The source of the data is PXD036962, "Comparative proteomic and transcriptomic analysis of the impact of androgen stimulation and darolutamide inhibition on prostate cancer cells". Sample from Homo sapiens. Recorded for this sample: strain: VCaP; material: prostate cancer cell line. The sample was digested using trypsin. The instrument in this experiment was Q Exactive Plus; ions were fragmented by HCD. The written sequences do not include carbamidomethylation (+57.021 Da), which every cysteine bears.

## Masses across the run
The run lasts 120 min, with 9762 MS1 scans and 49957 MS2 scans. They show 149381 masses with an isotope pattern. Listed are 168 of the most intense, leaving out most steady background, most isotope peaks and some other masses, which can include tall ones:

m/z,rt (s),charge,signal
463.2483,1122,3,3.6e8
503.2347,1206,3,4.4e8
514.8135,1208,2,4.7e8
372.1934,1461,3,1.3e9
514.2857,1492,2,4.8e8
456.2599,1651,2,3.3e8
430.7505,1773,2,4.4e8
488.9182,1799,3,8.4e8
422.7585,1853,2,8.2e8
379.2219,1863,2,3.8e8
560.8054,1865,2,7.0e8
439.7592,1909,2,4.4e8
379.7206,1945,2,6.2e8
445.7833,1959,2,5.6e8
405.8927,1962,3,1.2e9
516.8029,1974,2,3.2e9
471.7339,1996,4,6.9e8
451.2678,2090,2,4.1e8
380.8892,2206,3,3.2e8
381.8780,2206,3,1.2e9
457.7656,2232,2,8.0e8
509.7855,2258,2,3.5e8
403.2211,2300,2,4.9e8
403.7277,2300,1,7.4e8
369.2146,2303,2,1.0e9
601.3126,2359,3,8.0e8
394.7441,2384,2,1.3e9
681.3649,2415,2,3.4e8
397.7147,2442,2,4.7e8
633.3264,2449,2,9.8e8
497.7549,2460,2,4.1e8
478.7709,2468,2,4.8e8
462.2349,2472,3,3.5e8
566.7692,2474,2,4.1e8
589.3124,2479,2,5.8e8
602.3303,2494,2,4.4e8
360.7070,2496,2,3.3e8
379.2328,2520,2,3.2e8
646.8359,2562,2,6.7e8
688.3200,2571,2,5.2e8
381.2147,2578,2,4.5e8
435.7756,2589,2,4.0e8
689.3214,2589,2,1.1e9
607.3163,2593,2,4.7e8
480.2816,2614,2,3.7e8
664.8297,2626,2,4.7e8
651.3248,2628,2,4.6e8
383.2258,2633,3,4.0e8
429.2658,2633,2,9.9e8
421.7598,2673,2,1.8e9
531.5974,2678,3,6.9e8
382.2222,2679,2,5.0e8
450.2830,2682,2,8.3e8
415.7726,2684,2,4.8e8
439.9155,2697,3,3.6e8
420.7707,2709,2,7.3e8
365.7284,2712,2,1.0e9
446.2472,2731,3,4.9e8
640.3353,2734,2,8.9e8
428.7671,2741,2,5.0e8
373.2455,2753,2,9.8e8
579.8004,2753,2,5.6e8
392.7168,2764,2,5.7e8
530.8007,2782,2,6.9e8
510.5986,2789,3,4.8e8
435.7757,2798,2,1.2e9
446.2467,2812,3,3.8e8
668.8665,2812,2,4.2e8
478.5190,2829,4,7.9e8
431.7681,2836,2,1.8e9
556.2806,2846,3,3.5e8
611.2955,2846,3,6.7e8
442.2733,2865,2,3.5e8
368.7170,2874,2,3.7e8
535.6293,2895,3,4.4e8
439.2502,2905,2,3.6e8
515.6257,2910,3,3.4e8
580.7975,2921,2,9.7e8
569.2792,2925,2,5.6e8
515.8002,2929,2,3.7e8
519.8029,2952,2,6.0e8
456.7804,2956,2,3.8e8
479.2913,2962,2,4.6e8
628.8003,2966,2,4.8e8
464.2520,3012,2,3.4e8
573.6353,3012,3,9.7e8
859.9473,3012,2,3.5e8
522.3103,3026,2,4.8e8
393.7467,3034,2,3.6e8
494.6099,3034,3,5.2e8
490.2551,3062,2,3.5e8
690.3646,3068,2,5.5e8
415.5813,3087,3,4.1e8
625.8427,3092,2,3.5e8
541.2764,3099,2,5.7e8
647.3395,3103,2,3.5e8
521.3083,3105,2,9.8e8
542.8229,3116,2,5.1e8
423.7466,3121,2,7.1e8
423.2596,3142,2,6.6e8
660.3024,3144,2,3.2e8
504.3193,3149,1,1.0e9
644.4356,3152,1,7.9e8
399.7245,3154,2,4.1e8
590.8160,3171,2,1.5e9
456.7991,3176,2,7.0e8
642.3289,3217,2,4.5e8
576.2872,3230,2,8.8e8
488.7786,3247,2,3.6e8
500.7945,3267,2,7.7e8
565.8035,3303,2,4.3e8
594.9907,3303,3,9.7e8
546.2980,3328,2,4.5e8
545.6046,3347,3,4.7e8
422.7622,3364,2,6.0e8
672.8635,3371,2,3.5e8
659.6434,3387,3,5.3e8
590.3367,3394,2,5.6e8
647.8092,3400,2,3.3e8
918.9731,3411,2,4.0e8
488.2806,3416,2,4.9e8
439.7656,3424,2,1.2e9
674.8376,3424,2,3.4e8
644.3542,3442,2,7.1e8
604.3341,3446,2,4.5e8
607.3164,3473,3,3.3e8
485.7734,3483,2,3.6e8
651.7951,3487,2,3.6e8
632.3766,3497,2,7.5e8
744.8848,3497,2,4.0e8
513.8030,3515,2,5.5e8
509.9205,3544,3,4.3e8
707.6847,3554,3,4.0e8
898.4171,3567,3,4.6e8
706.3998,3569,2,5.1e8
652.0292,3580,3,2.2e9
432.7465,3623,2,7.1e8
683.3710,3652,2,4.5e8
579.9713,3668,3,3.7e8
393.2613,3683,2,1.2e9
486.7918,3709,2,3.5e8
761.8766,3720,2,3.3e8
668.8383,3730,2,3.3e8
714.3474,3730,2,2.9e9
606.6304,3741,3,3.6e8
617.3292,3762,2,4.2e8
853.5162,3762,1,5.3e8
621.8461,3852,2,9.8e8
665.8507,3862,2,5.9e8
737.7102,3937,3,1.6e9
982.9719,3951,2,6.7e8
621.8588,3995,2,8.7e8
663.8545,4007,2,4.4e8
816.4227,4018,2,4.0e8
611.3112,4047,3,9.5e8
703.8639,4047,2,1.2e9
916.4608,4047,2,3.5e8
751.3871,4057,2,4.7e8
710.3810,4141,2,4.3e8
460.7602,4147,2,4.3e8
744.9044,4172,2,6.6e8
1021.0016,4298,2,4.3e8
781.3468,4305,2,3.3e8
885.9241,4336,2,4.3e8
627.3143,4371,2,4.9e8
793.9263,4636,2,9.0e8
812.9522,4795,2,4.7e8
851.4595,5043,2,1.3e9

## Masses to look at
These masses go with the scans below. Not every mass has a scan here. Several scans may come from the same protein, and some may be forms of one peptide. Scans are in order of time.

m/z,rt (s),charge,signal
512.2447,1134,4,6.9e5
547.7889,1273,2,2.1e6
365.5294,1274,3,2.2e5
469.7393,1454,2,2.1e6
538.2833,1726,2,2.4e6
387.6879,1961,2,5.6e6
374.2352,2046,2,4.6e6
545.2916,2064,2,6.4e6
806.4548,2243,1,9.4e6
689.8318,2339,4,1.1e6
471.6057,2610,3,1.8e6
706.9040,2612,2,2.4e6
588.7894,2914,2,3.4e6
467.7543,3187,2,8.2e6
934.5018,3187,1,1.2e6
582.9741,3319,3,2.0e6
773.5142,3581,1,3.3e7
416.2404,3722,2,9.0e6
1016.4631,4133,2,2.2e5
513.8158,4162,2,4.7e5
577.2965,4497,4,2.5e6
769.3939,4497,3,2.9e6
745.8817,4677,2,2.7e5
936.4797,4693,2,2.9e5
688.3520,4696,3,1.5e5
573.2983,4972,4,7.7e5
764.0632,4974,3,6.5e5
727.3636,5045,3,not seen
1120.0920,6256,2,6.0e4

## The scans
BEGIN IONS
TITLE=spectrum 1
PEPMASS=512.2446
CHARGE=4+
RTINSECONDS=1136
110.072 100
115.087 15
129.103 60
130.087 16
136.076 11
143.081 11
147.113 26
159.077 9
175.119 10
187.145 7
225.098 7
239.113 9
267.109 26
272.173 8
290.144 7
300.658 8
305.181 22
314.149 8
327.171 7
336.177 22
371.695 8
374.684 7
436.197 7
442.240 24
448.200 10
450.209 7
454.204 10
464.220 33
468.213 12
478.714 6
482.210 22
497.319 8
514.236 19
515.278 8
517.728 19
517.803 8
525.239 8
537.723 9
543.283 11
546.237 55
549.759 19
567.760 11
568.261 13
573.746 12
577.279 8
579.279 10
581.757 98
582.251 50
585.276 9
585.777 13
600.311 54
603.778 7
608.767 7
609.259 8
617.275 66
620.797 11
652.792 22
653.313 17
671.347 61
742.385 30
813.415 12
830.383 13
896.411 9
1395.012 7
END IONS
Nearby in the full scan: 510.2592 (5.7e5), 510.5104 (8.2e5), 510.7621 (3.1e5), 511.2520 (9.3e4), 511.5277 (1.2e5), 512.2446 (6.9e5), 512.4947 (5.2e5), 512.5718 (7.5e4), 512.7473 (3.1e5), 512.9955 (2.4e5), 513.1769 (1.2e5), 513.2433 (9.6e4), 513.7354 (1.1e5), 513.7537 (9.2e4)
Match: HELNM[Oxidation]AHNAGAAAAAGTHSAK (prob. 99%)
Source protein: AT-rich interactive domain-containing protein 1B (ARID1B, Q8NFD5)
Fragment ions: immonium H = 110.072 | int. AA-CO = 115.087 | y1-H2O = 129.103 | y1-NH3 = 130.087 | int. AA = 143.081 | y1 = 147.113 | int. GT = 159.077 | int. HS = 225.098 | a2 = 239.113 | b2 = 267.109 | y6^2 = 300.658 | y3 = 305.181 | y7-H2O^2 = 327.171 | y7^2 = 336.177 | y8^2 = 371.695 | y4 = 442.240 | b8^2 = 482.210 | b9^2 = 517.728 | b10-NH3^2 = 537.723 | y5 = 543.283 | b10^2 = 546.237 | b11^2 = 581.757 | y6 = 600.311 | b12-NH3^2 = 608.767 | b12^2 = 617.275 | b13^2 = 652.792 | y7 = 671.347 | y8 = 742.385 | y9 = 813.415

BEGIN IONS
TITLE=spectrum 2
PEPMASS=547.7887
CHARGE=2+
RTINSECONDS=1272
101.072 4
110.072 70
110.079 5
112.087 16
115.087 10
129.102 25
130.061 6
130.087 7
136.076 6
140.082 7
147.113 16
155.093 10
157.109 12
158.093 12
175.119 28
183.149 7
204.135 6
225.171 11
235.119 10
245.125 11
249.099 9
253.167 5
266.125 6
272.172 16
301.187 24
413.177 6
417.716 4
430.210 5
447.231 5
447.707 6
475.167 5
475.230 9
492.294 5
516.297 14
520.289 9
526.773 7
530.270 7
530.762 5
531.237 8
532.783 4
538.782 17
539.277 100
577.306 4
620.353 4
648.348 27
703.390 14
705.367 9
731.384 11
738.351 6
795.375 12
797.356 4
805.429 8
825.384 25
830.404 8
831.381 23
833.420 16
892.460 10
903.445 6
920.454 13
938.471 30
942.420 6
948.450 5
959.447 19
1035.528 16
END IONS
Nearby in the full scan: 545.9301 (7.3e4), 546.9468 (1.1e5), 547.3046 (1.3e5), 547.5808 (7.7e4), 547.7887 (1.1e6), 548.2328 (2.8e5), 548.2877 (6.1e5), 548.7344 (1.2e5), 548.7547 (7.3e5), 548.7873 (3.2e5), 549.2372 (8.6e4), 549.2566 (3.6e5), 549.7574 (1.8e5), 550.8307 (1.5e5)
Match: RLSYQGQSR (prob. 99%)
Source protein: Specifically androgen-regulated gene protein (SARG, Q9BW04)
Fragment ions: immonium Q = 101.072 | immonium R-NH3 = 112.087 | immonium Y = 136.076 | y1-H2O = 157.109 | y1-NH3 = 158.093 | y1 = 175.119 | y2-NH3 = 245.125 | b2-NH3 = 253.167 | y4-NH3 = 430.210 | y4 = 447.231 | a4 = 492.294 | b4 = 520.289 | p-H2O^2 = 538.782 | p-NH3^2 = 539.277 | a5 = 620.353 | b5 = 648.348 | b6 = 705.367 | y6 = 738.351 | a7 = 805.429 | y7 = 825.384 | b7 = 833.420 | a8 = 892.460 | b8-NH3 = 903.445 | b8 = 920.454 | y8 = 938.471

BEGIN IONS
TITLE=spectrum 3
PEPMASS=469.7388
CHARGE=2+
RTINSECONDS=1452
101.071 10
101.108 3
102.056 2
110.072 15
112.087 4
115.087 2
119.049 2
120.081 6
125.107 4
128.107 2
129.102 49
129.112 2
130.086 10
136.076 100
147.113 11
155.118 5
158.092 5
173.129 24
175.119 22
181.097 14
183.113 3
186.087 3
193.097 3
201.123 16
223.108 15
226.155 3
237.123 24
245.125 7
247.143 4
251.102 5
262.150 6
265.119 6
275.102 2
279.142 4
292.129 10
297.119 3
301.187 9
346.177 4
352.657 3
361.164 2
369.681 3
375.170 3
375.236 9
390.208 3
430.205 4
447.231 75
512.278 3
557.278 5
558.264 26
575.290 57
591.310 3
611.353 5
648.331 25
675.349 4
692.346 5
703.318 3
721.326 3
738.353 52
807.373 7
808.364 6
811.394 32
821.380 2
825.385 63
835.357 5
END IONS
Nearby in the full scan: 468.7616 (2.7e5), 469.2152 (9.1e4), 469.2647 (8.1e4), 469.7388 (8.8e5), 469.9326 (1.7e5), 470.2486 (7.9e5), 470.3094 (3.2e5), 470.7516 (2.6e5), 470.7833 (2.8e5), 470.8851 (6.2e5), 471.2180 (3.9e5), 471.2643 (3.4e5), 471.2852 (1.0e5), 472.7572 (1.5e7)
Against scan 2, this peptide measures about 156.10 Da lighter. The peaks in common include scan 2's y1, y4, y6 and y7.
Match: LSYQGQSR (prob. 99%)
Source protein: Specifically androgen-regulated gene protein (SARG, Q9BW04)
Fragment ions: immonium Q = 101.071 | immonium R-NH3 = 112.087 | immonium R = 129.112 | immonium Y = 136.076 | y1-NH3 = 158.092 | a2 = 173.129 | y1 = 175.119 | b2-H2O = 183.113 | int. QG = 186.087 | b2 = 201.123 | int. SY-CO = 223.108 | y2-NH3 = 245.125 | int. SY = 251.102 | y2 = 262.150 | y5-H2O^2 = 279.142 | int. YQ = 292.129 | b3-H2O = 346.177 | y6-NH3^2 = 361.164 | y6^2 = 369.681 | y3 = 390.208 | y4-NH3 = 430.205 | y4 = 447.231 | y5-H2O = 557.278 | y5-NH3 = 558.264 | y5 = 575.290 | y6-NH3 = 721.326 | y6 = 738.353 | y7-H2O = 807.373 | y7-NH3 = 808.364 | y7 = 825.385
Likely also present: KYGTDLSR (2+, m/z 470.25): y3 = 375.236 | y5 = 591.310 | y6 = 648.331 | y7 = 811.394

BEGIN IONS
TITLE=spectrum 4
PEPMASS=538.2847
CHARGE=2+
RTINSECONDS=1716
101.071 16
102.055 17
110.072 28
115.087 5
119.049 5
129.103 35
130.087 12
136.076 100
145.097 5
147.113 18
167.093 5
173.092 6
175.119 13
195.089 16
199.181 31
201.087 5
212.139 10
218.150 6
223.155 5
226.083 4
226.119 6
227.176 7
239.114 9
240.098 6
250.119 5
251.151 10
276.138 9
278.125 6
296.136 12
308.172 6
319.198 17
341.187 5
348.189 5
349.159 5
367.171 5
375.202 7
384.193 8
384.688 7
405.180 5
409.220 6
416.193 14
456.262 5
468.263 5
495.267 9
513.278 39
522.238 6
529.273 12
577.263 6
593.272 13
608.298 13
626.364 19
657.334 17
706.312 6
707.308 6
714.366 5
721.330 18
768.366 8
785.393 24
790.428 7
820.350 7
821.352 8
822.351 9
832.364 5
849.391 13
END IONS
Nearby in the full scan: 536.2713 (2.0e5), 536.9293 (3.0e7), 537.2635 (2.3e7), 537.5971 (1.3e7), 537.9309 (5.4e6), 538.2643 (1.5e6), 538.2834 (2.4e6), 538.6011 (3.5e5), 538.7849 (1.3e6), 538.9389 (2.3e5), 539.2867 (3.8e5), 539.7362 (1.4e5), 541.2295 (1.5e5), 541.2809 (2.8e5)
Match: LLQQAM[Oxidation]AER (prob. 99%)
Source protein: Pleckstrin homology-like domain family B member 3 (PHLDB3, Q6NSJ2)
Fragment ions: immonium Q = 101.071 | immonium E = 102.055 | y1 = 175.119 | a2 = 199.181 | b2 = 227.176 | y3 = 375.202 | y7-H2O^2 = 416.193 | y4 = 522.238 | p-H2O^2 = 529.273 | y5 = 593.272 | y6-CH4SO = 657.334 | y6 = 721.330 | y7-CH4SO = 785.393 | y7-NH3 = 832.364 | y7 = 849.391
Likely also present: M[Oxidation]KETAENYLGHTAK (3+, m/z 536.93): y1 = 147.113 | y2 = 218.150 | b2 = 276.138 | y3 = 319.198 | b3 = 405.180 | y5 = 513.278 | b5 = 577.263 | y6 = 626.364 | b6 = 706.312 | b7 = 820.350

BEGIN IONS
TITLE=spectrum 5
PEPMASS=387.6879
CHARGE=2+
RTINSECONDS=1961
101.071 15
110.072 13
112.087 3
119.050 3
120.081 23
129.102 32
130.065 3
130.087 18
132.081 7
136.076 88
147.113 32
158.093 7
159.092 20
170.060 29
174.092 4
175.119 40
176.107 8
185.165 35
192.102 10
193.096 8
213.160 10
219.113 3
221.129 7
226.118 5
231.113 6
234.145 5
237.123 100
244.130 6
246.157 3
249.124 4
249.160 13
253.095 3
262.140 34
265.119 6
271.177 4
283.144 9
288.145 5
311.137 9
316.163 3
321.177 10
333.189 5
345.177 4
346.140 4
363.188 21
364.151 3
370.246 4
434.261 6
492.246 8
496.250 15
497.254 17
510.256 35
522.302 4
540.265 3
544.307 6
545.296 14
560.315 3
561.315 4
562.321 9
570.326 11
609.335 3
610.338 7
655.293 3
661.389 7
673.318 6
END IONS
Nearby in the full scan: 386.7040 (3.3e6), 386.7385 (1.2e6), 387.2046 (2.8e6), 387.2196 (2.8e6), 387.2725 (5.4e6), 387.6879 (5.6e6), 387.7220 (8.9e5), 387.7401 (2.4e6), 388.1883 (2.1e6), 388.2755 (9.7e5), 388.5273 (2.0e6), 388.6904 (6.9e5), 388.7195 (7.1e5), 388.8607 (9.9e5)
Match: no peptide assigned

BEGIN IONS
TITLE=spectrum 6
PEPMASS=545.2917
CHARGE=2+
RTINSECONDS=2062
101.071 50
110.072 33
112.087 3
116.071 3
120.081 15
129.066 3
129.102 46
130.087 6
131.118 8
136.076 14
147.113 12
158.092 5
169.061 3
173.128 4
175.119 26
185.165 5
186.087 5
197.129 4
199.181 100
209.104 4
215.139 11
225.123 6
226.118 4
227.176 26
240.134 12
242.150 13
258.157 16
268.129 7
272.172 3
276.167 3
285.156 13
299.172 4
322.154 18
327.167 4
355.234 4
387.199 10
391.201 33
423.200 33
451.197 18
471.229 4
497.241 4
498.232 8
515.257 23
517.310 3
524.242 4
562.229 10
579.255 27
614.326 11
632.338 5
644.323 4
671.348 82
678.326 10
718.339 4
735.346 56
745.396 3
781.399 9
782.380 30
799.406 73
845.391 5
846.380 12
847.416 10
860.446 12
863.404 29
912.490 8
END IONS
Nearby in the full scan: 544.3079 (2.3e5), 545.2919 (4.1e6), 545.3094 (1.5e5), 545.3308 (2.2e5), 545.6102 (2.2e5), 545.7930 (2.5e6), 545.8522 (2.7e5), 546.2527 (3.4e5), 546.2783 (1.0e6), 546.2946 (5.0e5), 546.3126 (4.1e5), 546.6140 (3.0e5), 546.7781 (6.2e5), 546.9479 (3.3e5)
Match: LLQGVQEM[Oxidation]R (prob. 99%)
Source protein: Pleckstrin homology-like domain family B member 3 (PHLDB3, Q6NSJ2)
Fragment ions: immonium Q = 101.071 | immonium R-NH3 = 112.087 | y1-NH3 = 158.092 | y1 = 175.119 | a2 = 199.181 | b2 = 227.176 | y2-CH4SO = 258.157 | int. QGV = 285.156 | int. LQG = 299.172 | y2 = 322.154 | b3 = 355.234 | y3-CH4SO = 387.199 | y7-H2O^2 = 423.200 | y3 = 451.197 | y4-CH4SO = 515.257 | y4-NH3 = 562.229 | y4 = 579.255 | y5-CH4SO = 614.326 | y6-CH4SO = 671.348 | y5 = 678.326 | y6 = 735.346 | y7-CH4SO = 799.406 | y7-H2O = 845.391 | y7-NH3 = 846.380 | y7 = 863.404 | y8-CH4SO = 912.490

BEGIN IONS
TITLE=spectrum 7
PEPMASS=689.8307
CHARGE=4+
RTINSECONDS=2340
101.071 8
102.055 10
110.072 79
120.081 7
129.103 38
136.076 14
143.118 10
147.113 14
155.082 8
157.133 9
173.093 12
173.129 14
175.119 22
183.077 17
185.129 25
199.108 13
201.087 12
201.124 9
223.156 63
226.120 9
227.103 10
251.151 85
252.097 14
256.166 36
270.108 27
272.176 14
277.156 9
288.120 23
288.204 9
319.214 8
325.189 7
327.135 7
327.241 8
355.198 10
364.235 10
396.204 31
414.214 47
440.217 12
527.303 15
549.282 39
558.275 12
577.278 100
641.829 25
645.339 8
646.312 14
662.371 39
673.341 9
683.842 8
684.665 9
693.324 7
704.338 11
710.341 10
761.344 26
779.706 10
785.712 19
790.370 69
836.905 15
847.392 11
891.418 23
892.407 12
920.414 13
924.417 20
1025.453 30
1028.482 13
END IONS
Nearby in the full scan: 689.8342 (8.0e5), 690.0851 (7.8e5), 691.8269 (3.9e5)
Match: EASLPEGPGQQGHTPQLHTPSSSQER isolated at M+1 (prob. 50%); else EASLPEGPGQ[Deamidated]QGHTPQLHTPSSSQER (prob. 20%); else EASLPEGPGQQ[Deamidated]GHTPQLHTPSSSQER (prob. 15%); else anything else (prob. 15%)
Source protein: Specifically androgen-regulated gene protein (SARG, Q9BW04)
Fragment ions (first sequence): immonium Q = 101.071 | a1 = 102.055 | immonium H = 110.072 | a2 = 173.093 | y1 = 175.119 | b2-H2O = 183.077 | b2 = 201.087 | b3-H2O = 270.108 | b3 = 288.120 | y3-H2O = 414.214 | y12^2 = 683.842 | y6 = 693.324 | y20^3 = 710.341 | y22^3 = 785.712 | y7 = 790.370 | y8 = 891.418 | y9 = 1028.482

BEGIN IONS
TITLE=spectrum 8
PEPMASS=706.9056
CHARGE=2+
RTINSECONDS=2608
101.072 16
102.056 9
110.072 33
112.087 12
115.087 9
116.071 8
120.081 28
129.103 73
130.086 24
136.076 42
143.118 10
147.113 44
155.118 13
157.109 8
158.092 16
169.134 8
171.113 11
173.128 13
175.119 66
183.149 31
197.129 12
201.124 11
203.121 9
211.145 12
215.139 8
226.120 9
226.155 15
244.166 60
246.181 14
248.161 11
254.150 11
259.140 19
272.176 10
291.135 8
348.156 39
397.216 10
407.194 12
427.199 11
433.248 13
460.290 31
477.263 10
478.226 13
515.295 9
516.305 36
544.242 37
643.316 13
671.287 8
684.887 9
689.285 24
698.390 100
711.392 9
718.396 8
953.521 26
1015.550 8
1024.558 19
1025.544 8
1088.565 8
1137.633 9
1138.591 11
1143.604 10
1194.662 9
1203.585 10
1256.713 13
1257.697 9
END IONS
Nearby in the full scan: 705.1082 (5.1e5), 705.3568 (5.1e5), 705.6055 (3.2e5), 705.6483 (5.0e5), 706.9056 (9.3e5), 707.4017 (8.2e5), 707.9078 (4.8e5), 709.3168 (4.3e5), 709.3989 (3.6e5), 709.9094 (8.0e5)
Match: RLQGQQLEALTR (prob. 99%)
Source protein: Pleckstrin homology-like domain family B member 3 (PHLDB3, Q6NSJ2)
Fragment ions: immonium Q = 101.072 | immonium E = 102.056 | immonium R-NH3 = 112.087 | y1-H2O = 157.109 | y1-NH3 = 158.092 | y1 = 175.119 | y2-NH3 = 259.140 | y4 = 460.290 | b8^2 = 477.263 | p-NH3^2 = 698.390 | b6 = 711.392 | b8 = 953.521 | y9 = 1015.550 | b9 = 1024.558 | b10 = 1137.633

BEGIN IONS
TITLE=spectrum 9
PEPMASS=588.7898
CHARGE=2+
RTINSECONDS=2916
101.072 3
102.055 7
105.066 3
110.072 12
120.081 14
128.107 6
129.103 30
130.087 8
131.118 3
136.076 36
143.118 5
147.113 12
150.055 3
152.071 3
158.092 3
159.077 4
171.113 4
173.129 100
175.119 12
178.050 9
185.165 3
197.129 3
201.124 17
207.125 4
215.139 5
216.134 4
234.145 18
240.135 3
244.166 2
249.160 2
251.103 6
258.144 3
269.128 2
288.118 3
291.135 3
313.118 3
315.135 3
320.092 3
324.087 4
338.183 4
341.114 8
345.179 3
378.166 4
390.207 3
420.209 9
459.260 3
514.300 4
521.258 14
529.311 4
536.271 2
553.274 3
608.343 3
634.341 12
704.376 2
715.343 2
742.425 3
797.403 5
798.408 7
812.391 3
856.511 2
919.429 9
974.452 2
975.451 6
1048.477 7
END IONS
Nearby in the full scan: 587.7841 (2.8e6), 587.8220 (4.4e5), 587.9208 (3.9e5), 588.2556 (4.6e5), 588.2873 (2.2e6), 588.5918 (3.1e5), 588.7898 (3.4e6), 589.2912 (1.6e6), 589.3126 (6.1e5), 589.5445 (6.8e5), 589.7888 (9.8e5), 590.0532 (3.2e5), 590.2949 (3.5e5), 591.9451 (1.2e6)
Match: KEGFTFEYR (prob. 99%)
Source protein: CCR4-NOT transcription complex subunit 3 (CNOT3, O75175)
Fragment ions: immonium E = 102.055 | immonium F = 120.081 | immonium Y = 136.076 | y1-NH3 = 158.092 | y1 = 175.119 | b2-H2O = 240.135 | b2 = 258.144 | y2 = 338.183 | y5 = 715.343 | y7 = 919.429 | y8 = 1048.477

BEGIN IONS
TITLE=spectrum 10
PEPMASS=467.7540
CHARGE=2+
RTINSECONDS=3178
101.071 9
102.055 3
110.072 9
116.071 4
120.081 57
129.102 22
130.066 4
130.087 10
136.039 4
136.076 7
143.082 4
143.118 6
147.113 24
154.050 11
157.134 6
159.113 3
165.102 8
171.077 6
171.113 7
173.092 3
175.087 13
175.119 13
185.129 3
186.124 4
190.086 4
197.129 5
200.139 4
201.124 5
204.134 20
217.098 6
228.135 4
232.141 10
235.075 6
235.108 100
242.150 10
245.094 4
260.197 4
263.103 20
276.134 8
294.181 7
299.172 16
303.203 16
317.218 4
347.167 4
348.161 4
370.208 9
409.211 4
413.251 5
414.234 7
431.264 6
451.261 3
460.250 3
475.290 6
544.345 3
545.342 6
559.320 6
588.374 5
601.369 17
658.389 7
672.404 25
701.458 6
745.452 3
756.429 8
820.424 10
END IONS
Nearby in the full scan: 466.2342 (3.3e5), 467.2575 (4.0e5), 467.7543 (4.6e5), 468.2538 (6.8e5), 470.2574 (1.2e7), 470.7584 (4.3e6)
Match: DFAGIQVGK (prob. 99%)
Source protein: Specifically androgen-regulated gene protein (SARG, Q9BW04)
Fragment ions: immonium Q = 101.071 | immonium F = 120.081 | y1-H2O = 129.102 | y1-NH3 = 130.087 | int. GI-CO = 143.118 | y1 = 147.113 | int. GI = 171.113 | y2-H2O = 186.124 | int. QV-CO = 200.139 | y2 = 204.134 | int. QV = 228.135 | a2 = 235.108 | int. IQ = 242.150 | b2-H2O = 245.094 | b2 = 263.103 | int. FAG = 276.134 | int. GIQ = 299.172 | y3 = 303.203 | int. AGIQ = 370.208 | y4-H2O = 413.251 | y4-NH3 = 414.234 | y4 = 431.264 | y5 = 544.345 | y6 = 601.369 | y7 = 672.404

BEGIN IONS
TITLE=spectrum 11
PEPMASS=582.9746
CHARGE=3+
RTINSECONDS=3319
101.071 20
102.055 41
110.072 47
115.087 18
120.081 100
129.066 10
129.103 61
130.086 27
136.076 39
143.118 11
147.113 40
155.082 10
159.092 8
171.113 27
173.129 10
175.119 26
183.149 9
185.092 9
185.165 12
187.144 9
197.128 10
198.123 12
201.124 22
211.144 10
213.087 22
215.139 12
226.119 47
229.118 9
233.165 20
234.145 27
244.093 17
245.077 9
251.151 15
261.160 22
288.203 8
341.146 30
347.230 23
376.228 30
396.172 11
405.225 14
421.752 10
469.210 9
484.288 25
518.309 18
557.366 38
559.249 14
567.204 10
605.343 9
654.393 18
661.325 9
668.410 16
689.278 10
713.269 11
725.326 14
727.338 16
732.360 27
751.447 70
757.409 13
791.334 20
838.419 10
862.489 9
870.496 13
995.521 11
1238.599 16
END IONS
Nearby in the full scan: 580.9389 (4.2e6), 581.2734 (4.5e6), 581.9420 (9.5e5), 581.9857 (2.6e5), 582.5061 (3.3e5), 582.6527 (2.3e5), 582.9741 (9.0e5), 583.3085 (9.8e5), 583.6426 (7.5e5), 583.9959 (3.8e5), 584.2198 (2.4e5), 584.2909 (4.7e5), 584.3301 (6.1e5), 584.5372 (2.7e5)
Match: LGLPQDQDEPGLHLSK (prob. 99%)
Source protein: Specifically androgen-regulated gene protein (SARG, Q9BW04)
Fragment ions: immonium Q = 101.071 | immonium E = 102.055 | immonium H = 110.072 | y1-H2O = 129.103 | y1-NH3 = 130.086 | a2 = 143.118 | y1 = 147.113 | b2 = 171.113 | y2 = 234.145 | int. PQD = 341.146 | y3 = 347.230 | y7^2 = 376.228 | int. PGLH = 405.225 | y4 = 484.288 | int. PGLHL = 518.309 | int. PGLHLS = 605.343 | y6 = 654.393 | y13^2 = 732.360 | y7 = 751.447 | y9 = 995.521 | y11 = 1238.599

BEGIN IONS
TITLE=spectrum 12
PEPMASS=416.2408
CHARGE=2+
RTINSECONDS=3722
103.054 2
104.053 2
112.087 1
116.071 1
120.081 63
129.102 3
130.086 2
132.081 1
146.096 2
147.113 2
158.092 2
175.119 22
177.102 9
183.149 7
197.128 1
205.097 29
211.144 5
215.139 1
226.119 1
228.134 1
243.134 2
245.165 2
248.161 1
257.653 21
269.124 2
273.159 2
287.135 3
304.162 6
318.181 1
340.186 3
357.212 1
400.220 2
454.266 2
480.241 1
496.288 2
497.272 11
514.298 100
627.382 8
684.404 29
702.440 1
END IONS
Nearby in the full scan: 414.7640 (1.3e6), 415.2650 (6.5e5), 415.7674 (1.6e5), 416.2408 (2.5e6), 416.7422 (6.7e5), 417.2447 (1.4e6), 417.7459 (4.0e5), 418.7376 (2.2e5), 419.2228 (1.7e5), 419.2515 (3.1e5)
Match: FGIPIER (prob. 60%); else FGLPLER (prob. 35%)
Leucine and isoleucine cannot be told apart here.
Source protein: Alanine--tRNA ligase, cytoplasmic (AARS1, P49588) (or a close relative)
Fragment ions (first sequence): immonium R-NH3 = 112.087 | immonium F = 120.081 | y1-NH3 = 158.092 | y1 = 175.119 | a2 = 177.102 | int. IP-CO = 183.149 | b2 = 205.097 | int. IP = 211.144 | int. IE-CO = 215.139 | int. IE = 243.134 | y4^2 = 257.653 | y2-NH3 = 287.135 | y2 = 304.162 | b3 = 318.181 | int. PIE = 340.186 | y3-NH3 = 400.220 | y4-H2O = 496.288 | y4-NH3 = 497.272 | y4 = 514.298 | y5 = 627.382 | y6 = 684.404

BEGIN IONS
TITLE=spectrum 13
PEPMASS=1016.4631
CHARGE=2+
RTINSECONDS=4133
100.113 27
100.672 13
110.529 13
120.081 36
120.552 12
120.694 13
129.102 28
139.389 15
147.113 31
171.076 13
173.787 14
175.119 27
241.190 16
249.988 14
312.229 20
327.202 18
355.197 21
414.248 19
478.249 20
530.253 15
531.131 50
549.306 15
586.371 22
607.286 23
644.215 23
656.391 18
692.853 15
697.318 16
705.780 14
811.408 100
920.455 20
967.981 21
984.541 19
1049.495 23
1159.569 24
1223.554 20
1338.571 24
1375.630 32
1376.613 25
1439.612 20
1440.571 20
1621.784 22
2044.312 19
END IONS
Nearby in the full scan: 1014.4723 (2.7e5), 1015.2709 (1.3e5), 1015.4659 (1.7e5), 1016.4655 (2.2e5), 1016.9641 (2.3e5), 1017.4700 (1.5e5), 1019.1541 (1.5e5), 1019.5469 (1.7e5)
Match: TSFGSLTDSSEEALEGM[Oxidation]VR (prob. 90%)
Source protein: Connector enhancer of kinase suppressor of ras 1 (CNKSR1, Q969H4)
Fragment ions: immonium F = 120.081 | b2-H2O = 171.076 | y1 = 175.119 | y4-CH4SO = 414.248 | y4 = 478.249 | y5 = 607.286 | y8 = 920.455 | y9 = 1049.495 | y11 = 1223.554 | y12 = 1338.571 | y13-CH4SO = 1375.630 | y13 = 1439.612

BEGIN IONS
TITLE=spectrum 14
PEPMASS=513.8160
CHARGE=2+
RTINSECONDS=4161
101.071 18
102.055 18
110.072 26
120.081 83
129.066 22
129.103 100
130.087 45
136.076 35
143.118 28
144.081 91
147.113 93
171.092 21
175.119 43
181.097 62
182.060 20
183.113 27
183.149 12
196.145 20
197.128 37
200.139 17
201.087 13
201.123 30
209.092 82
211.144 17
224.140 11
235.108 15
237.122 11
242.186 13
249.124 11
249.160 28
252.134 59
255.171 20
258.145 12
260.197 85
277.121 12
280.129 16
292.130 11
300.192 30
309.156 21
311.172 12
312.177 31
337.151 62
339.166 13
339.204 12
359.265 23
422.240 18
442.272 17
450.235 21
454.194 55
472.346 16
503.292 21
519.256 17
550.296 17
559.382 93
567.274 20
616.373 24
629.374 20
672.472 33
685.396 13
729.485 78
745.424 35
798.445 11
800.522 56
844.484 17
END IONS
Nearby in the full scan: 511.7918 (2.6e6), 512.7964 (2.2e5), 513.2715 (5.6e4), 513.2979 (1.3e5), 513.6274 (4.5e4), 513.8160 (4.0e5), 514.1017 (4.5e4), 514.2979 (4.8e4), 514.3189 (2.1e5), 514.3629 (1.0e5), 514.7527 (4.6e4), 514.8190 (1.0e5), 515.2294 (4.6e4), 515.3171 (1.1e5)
Match: EPAGLSLVLK (prob. 99%)
Source protein: Connector enhancer of kinase suppressor of ras 1 (CNKSR1, Q969H4)
Fragment ions: a1 = 102.055 | y1-H2O = 129.103 | y1-NH3 = 130.087 | y1 = 147.113 | b2-H2O = 209.092 | y2-H2O = 242.186 | int. GLS = 258.145 | y2 = 260.197 | b3-H2O = 280.129 | int. SLV = 300.192 | b4-H2O = 337.151 | int. PAGL = 339.204 | y3 = 359.265 | b5-H2O = 450.235 | y4 = 472.346 | y5 = 559.382 | y6 = 672.472 | y7 = 729.485 | y8 = 800.522

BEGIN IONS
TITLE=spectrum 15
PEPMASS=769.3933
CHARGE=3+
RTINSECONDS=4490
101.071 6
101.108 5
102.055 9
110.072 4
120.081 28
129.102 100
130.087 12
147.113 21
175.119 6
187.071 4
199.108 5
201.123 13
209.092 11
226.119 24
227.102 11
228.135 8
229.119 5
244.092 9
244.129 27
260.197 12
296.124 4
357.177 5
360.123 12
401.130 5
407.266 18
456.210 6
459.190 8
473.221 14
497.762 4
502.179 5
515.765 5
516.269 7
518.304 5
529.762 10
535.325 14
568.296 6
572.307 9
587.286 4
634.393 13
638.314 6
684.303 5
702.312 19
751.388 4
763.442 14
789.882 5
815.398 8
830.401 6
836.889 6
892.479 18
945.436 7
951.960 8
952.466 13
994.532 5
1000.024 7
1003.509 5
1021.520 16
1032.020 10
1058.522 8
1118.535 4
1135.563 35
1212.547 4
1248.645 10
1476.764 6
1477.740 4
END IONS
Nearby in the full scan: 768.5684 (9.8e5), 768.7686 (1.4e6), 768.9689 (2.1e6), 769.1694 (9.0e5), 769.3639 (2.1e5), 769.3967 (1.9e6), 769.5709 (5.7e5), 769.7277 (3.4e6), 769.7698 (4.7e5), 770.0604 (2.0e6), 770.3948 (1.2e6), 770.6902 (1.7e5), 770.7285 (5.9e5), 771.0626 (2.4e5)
Match: KDPDM[Oxidation]VKDIINEEEVQFLK (prob. 99%)
Source protein: Alanine--tRNA ligase, cytoplasmic (AARS1, P49588)
Fragment ions: immonium Q = 101.071 | a1 = 101.108 | immonium E = 102.055 | immonium F = 120.081 | y1-H2O = 129.102 | y1-NH3 = 130.087 | y1 = 147.113 | int. DI-CO = 201.123 | b2-H2O = 226.119 | b2-NH3 = 227.102 | int. IN = 228.135 | int. DI = 229.119 | int. NE = 244.092 | b2 = 244.129 | y2 = 260.197 | int. INE = 357.177 | int. PDM[Oxidation] = 360.123 | y3 = 407.266 | b4 = 456.210 | int. PDM[Oxidation]V = 459.190 | b8^2 = 473.221 | int. NEEE = 502.179 | b9^2 = 529.762 | y4 = 535.325 | int. PDM[Oxidation]VK = 587.286 | y5 = 634.393 | b6-CH4SO = 638.314 | b6-H2O = 684.303 | b6 = 702.312 | y6 = 763.442 | b7 = 830.401 | b14^2 = 836.889 | y7 = 892.479 | b8 = 945.436 | y17-CH4SO^2 = 1000.024 | y8-H2O = 1003.509 | y8 = 1021.520 | y17^2 = 1032.020 | b9 = 1058.522 | y9-NH3 = 1118.535 | y9 = 1135.563 | y10 = 1248.645 | y12 = 1476.764

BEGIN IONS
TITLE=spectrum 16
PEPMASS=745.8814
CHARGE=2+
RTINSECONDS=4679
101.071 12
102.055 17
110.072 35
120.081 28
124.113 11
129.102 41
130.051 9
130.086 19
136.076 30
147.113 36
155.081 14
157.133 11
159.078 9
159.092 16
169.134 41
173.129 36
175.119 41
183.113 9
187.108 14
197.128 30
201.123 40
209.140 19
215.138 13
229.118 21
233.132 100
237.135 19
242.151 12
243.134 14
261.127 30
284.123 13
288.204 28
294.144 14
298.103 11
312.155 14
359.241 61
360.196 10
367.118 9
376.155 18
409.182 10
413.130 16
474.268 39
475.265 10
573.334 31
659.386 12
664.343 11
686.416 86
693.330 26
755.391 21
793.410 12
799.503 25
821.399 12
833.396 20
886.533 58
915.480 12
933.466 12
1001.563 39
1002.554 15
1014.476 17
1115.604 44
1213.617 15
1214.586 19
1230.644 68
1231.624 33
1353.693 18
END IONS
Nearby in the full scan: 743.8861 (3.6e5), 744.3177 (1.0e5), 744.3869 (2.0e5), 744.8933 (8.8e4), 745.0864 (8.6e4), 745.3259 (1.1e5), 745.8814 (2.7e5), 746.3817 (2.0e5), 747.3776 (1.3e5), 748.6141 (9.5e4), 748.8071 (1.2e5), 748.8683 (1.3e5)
Match: M[Oxidation]LDNDSILVDAIR (prob. 99%)
Source protein: CCR4-NOT transcription complex subunit 3 (CNOT3, O75175)
Fragment ions: int. SI-CO = 173.129 | y1 = 175.119 | int. SI-H2O = 183.113 | b2-CH4SO = 197.128 | int. SI = 201.123 | int. LD = 229.118 | a2 = 233.132 | b2 = 261.127 | y2 = 288.204 | b3-CH4SO = 312.155 | y3 = 359.241 | b3 = 376.155 | y4 = 474.268 | y5 = 573.334 | y6 = 686.416 | y7 = 799.503 | y8 = 886.533 | y9 = 1001.563 | y10 = 1115.604 | y11-NH3 = 1213.617 | y11 = 1230.644

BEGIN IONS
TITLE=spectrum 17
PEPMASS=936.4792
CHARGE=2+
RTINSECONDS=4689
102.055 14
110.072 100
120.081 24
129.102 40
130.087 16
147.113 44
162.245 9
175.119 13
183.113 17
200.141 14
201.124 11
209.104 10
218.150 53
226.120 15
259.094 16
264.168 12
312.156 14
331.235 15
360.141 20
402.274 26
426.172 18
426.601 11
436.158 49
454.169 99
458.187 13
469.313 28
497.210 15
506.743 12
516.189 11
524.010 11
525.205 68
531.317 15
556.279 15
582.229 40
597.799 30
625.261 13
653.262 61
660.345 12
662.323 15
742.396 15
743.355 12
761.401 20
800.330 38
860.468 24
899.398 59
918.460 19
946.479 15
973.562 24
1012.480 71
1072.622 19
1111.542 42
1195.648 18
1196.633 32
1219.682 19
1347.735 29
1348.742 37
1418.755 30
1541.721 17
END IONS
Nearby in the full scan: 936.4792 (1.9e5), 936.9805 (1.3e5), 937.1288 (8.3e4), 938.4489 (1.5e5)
Match: [Formyl]-NSSHAGAFVIVTEEAIAK (prob. 85%); else anything else (prob. 15%)
Source protein: Alanine--tRNA ligase, cytoplasmic (AARS1, P49588)
Fragment ions: immonium E = 102.055 | immonium H = 110.072 | immonium F = 120.081 | y1-H2O = 129.102 | y1-NH3 = 130.087 | y1 = 147.113 | y2-H2O = 200.141 | y2-NH3 = 201.124 | int. HA = 209.104 | y2 = 218.150 | int. EE = 259.094 | y3 = 331.235 | int. TEE = 360.141 | y4 = 402.274 | a4 = 426.172 | b4-H2O = 436.158 | b4 = 454.169 | a5 = 497.210 | b10^2 = 506.743 | b5 = 525.205 | y5 = 531.317 | b11^2 = 556.279 | b6 = 582.229 | b12-H2O^2 = 597.799 | b7 = 653.262 | y6 = 660.345 | b13-H2O^2 = 662.323 | y7 = 761.401 | b8 = 800.330 | y8 = 860.468 | b9 = 899.398 | y9 = 973.562 | b10 = 1012.480 | y10 = 1072.622 | b11 = 1111.542 | y11 = 1219.682 | y13 = 1347.735 | y13+i = 1348.742 | b15 = 1541.721

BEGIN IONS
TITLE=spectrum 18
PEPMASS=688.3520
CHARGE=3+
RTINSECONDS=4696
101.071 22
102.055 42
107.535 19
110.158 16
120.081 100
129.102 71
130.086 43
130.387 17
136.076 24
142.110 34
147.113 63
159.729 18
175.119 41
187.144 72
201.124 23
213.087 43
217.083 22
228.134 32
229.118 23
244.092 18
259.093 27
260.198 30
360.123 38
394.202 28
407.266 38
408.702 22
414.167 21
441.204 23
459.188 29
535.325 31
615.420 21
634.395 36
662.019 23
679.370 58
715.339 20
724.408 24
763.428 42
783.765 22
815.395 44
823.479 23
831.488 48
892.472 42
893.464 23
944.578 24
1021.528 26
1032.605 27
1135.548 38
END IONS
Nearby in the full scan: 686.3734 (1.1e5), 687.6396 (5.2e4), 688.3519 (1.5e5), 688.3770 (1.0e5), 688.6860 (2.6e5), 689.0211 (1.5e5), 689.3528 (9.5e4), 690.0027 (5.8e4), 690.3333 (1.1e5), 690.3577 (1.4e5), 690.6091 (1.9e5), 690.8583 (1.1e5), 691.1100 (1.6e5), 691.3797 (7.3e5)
Relative to scan 15, the neutral mass is about 243.12 Da lighter. The peaks in common include scan 15's y2, y3, y4, y5, y6, y7, y8 and y9. Shifted by that mass, divided by the ion's charge: that scan's b4 to 213.087 (b2 here), b6 to 459.188 (b4 here), b9 to 815.395 (b7 here), b14^2 to 715.339 (b12^2 here).
Match: PDM[Oxidation]VKDIINEEEVQFLK (prob. 99%)
Source protein: Alanine--tRNA ligase, cytoplasmic (AARS1, P49588)
Fragment ions: immonium Q = 101.071 | immonium E = 102.055 | immonium F = 120.081 | y1-H2O = 129.102 | y1-NH3 = 130.086 | y1 = 147.113 | int. DI-CO = 201.124 | b2 = 213.087 | int. IN = 228.134 | int. DI = 229.118 | int. NE = 244.092 | int. EE = 259.093 | y2 = 260.198 | b3 = 360.123 | y3 = 407.266 | b4 = 459.188 | y4 = 535.325 | y5 = 634.395 | b12^2 = 715.339 | y6 = 763.428 | b7 = 815.395 | y7 = 892.472 | y8 = 1021.528 | y9 = 1135.548

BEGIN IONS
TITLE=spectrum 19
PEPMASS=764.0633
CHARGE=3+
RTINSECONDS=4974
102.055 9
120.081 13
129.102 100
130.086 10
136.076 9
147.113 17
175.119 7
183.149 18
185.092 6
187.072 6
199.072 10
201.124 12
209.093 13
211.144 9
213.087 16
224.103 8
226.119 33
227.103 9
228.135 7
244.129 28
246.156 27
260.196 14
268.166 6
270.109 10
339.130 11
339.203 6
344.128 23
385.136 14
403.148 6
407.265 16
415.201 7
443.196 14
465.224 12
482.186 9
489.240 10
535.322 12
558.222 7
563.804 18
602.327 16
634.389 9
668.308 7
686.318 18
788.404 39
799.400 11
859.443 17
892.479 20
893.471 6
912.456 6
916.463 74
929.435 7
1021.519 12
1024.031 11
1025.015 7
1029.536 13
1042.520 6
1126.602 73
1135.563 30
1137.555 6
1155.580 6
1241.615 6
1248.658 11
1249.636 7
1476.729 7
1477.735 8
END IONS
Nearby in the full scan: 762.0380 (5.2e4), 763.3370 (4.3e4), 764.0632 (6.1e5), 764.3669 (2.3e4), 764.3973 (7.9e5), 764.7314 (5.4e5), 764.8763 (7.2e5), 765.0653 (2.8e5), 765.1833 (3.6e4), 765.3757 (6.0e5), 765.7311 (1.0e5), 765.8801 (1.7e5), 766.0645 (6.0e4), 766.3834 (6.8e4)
Relative to scan 15, the neutral mass is about 15.99 Da lighter. Recurring here: that scan's y2, y3, y4, y5, y7, y8, y9 and y10. Moved by the same mass, divided by the ion's charge: that scan's b6 to 686.318, b8 to 929.435, b8^2 to 465.224, b9 to 1042.520, y17^2 to 1024.031.
Match: KDPDMVKDIINEEEVQFLK (prob. 99%)
Source protein: Alanine--tRNA ligase, cytoplasmic (AARS1, P49588)
Fragment ions: immonium E = 102.055 | immonium F = 120.081 | y1-H2O = 129.102 | y1-NH3 = 130.086 | y1 = 147.113 | b2-H2O = 226.119 | b2-NH3 = 227.103 | b2 = 244.129 | y2 = 260.196 | y4^2 = 268.166 | int. PDM = 344.128 | y3 = 407.265 | int. PDMV = 443.196 | b8^2 = 465.224 | y4 = 535.322 | y5 = 634.389 | b6-H2O = 668.308 | b6 = 686.318 | y7 = 892.479 | b8 = 929.435 | y8 = 1021.519 | y17^2 = 1024.031 | b9 = 1042.520 | y9 = 1135.563 | y10 = 1248.658

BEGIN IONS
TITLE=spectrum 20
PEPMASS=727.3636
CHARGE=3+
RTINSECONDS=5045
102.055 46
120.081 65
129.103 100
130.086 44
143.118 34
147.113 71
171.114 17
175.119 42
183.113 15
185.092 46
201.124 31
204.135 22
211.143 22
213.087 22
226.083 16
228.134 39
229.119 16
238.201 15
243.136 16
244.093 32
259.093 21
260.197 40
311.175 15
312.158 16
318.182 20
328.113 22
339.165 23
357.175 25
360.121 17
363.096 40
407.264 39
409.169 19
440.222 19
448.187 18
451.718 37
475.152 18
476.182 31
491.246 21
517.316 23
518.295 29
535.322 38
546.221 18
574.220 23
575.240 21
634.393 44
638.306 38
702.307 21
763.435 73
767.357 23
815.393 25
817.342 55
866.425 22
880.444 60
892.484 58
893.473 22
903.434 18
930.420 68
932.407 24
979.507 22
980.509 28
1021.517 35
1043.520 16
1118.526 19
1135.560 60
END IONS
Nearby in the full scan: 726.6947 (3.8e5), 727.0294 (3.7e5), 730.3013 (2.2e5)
Match: DPDM[Oxidation]VKDIINEEEVQFLK isolated at M+2 (prob. 99%)
Source protein: Alanine--tRNA ligase, cytoplasmic (AARS1, P49588)
Fragment ions: immonium E = 102.055 | immonium F = 120.081 | y1-H2O = 129.103 | y1-NH3 = 130.086 | y1 = 147.113 | a2 = 185.092 | int. DI-CO = 201.124 | y3^2 = 204.135 | b2 = 213.087 | int. NE-H2O = 226.083 | int. IN = 228.134 | int. DI = 229.119 | int. NE = 244.093 | int. EE = 259.093 | y2 = 260.197 | b3 = 328.113 | int. INE-H2O = 339.165 | int. INE = 357.175 | int. PDM[Oxidation] = 360.121 | y3 = 407.264 | b7^2 = 409.169 | b4 = 475.152 | y4-H2O = 517.316 | y4-NH3 = 518.295 | y4 = 535.322 | a5 = 546.221 | b5 = 574.220 | y5 = 634.393 | b6 = 702.307 | y6 = 763.435 | b7 = 817.342 | b8-CH4SO = 866.425 | y7 = 892.484 | b8 = 930.420 | b9-CH4SO = 979.507 | b9-CH4SO+i = 980.509 | y8 = 1021.517 | b9 = 1043.520 | y9-NH3 = 1118.526 | y9 = 1135.560

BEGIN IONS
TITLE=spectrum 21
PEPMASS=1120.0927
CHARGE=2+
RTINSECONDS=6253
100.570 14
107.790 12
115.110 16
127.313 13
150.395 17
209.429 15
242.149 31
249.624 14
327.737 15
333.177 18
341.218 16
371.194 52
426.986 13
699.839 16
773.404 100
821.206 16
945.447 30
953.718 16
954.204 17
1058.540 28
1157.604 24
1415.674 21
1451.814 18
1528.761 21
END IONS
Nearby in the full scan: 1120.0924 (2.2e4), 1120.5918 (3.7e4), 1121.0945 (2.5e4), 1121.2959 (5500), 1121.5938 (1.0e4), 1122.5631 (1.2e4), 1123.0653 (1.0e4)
Match: LQELQVLEEVLGDPELTGEK (prob. 90%)
Source protein: Connector enhancer of kinase suppressor of ras 1 (CNKSR1, Q969H4)
Fragment ions: b2 = 242.149 | y3 = 333.177 | int. LQV = 341.218 | b3 = 371.194 | y13-NH3^2 = 699.839 | y7 = 773.404 | y9 = 945.447 | y10 = 1058.540 | y11 = 1157.604 | y13 = 1415.674 | y14 = 1528.761

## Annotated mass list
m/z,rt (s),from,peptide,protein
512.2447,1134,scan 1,HELNM[Oxidation]AHNAGAAAAAGTHSAK,ARID1B
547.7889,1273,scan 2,RLSYQGQSR,SARG
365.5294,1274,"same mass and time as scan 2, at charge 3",RLSYQGQSR,SARG
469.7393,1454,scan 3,LSYQGQSR,SARG
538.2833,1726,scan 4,LLQQAM[Oxidation]AER,PHLDB3
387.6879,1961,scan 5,unknown,-
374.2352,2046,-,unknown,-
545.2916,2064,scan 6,LLQGVQEM[Oxidation]R,PHLDB3
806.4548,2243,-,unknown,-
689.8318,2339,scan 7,EASLPEGPGQQGHTPQLHTPSSSQER isolated at M+1 (modification uncertain),SARG
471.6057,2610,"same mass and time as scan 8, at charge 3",RLQGQQLEALTR,PHLDB3
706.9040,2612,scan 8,RLQGQQLEALTR,PHLDB3
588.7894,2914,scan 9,KEGFTFEYR,CNOT3
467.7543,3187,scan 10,DFAGIQVGK,SARG
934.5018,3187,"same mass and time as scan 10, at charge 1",DFAGIQVGK,SARG
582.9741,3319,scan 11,LGLPQDQDEPGLHLSK,SARG
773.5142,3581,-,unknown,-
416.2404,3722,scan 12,FGIPIER (I or L uncertain),AARS1 (or a close relative)
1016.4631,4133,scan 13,TSFGSLTDSSEEALEGM[Oxidation]VR,CNKSR1
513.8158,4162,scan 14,EPAGLSLVLK,CNKSR1
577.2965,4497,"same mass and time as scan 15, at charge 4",KDPDM[Oxidation]VKDIINEEEVQFLK,AARS1
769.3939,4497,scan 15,KDPDM[Oxidation]VKDIINEEEVQFLK,AARS1
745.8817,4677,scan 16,M[Oxidation]LDNDSILVDAIR,CNOT3
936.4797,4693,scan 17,[Formyl]-NSSHAGAFVIVTEEAIAK,AARS1
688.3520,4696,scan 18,PDM[Oxidation]VKDIINEEEVQFLK,AARS1
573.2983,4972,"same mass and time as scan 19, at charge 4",KDPDMVKDIINEEEVQFLK,AARS1
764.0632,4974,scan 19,KDPDMVKDIINEEEVQFLK,AARS1
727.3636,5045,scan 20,DPDM[Oxidation]VKDIINEEEVQFLK isolated at M+2,AARS1
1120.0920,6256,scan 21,LQELQVLEEVLGDPELTGEK,CNKSR1

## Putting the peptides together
- Scans 2, 3, 7, 10 and 11: 5 peptides of Specifically androgen-regulated gene protein (SARG, Q9BW04). These scans cover residues 214-239, 354-369, 538-546 and 558-566 of its 601 residues.
- Scans 4, 6 and 8: 3 peptides of Pleckstrin homology-like domain family B member 3 (PHLDB3, Q6NSJ2). These scans cover residues 100-111, 215-223 and 461-469 of its 640 residues.
- Scans 9 and 16: 2 peptides of CCR4-NOT transcription complex subunit 3 (CNOT3, O75175). These scans cover residues 189-201 and 737-745 of its 753 residues.
- Scans 12, 15, 17, 18, 19 and 20: 5 peptides of Alanine--tRNA ligase, cytoplasmic (AARS1, P49588). These scans cover residues 126-132, 366-384 and 730-747 of its 968 residues. 1 of the peptides could also come from a close relative.
- Scans 13, 14 and 21: 3 peptides of Connector enhancer of kinase suppressor of ras 1 (CNKSR1, Q969H4). These scans cover residues 273-282, 564-582 and 634-653 of its 720 residues.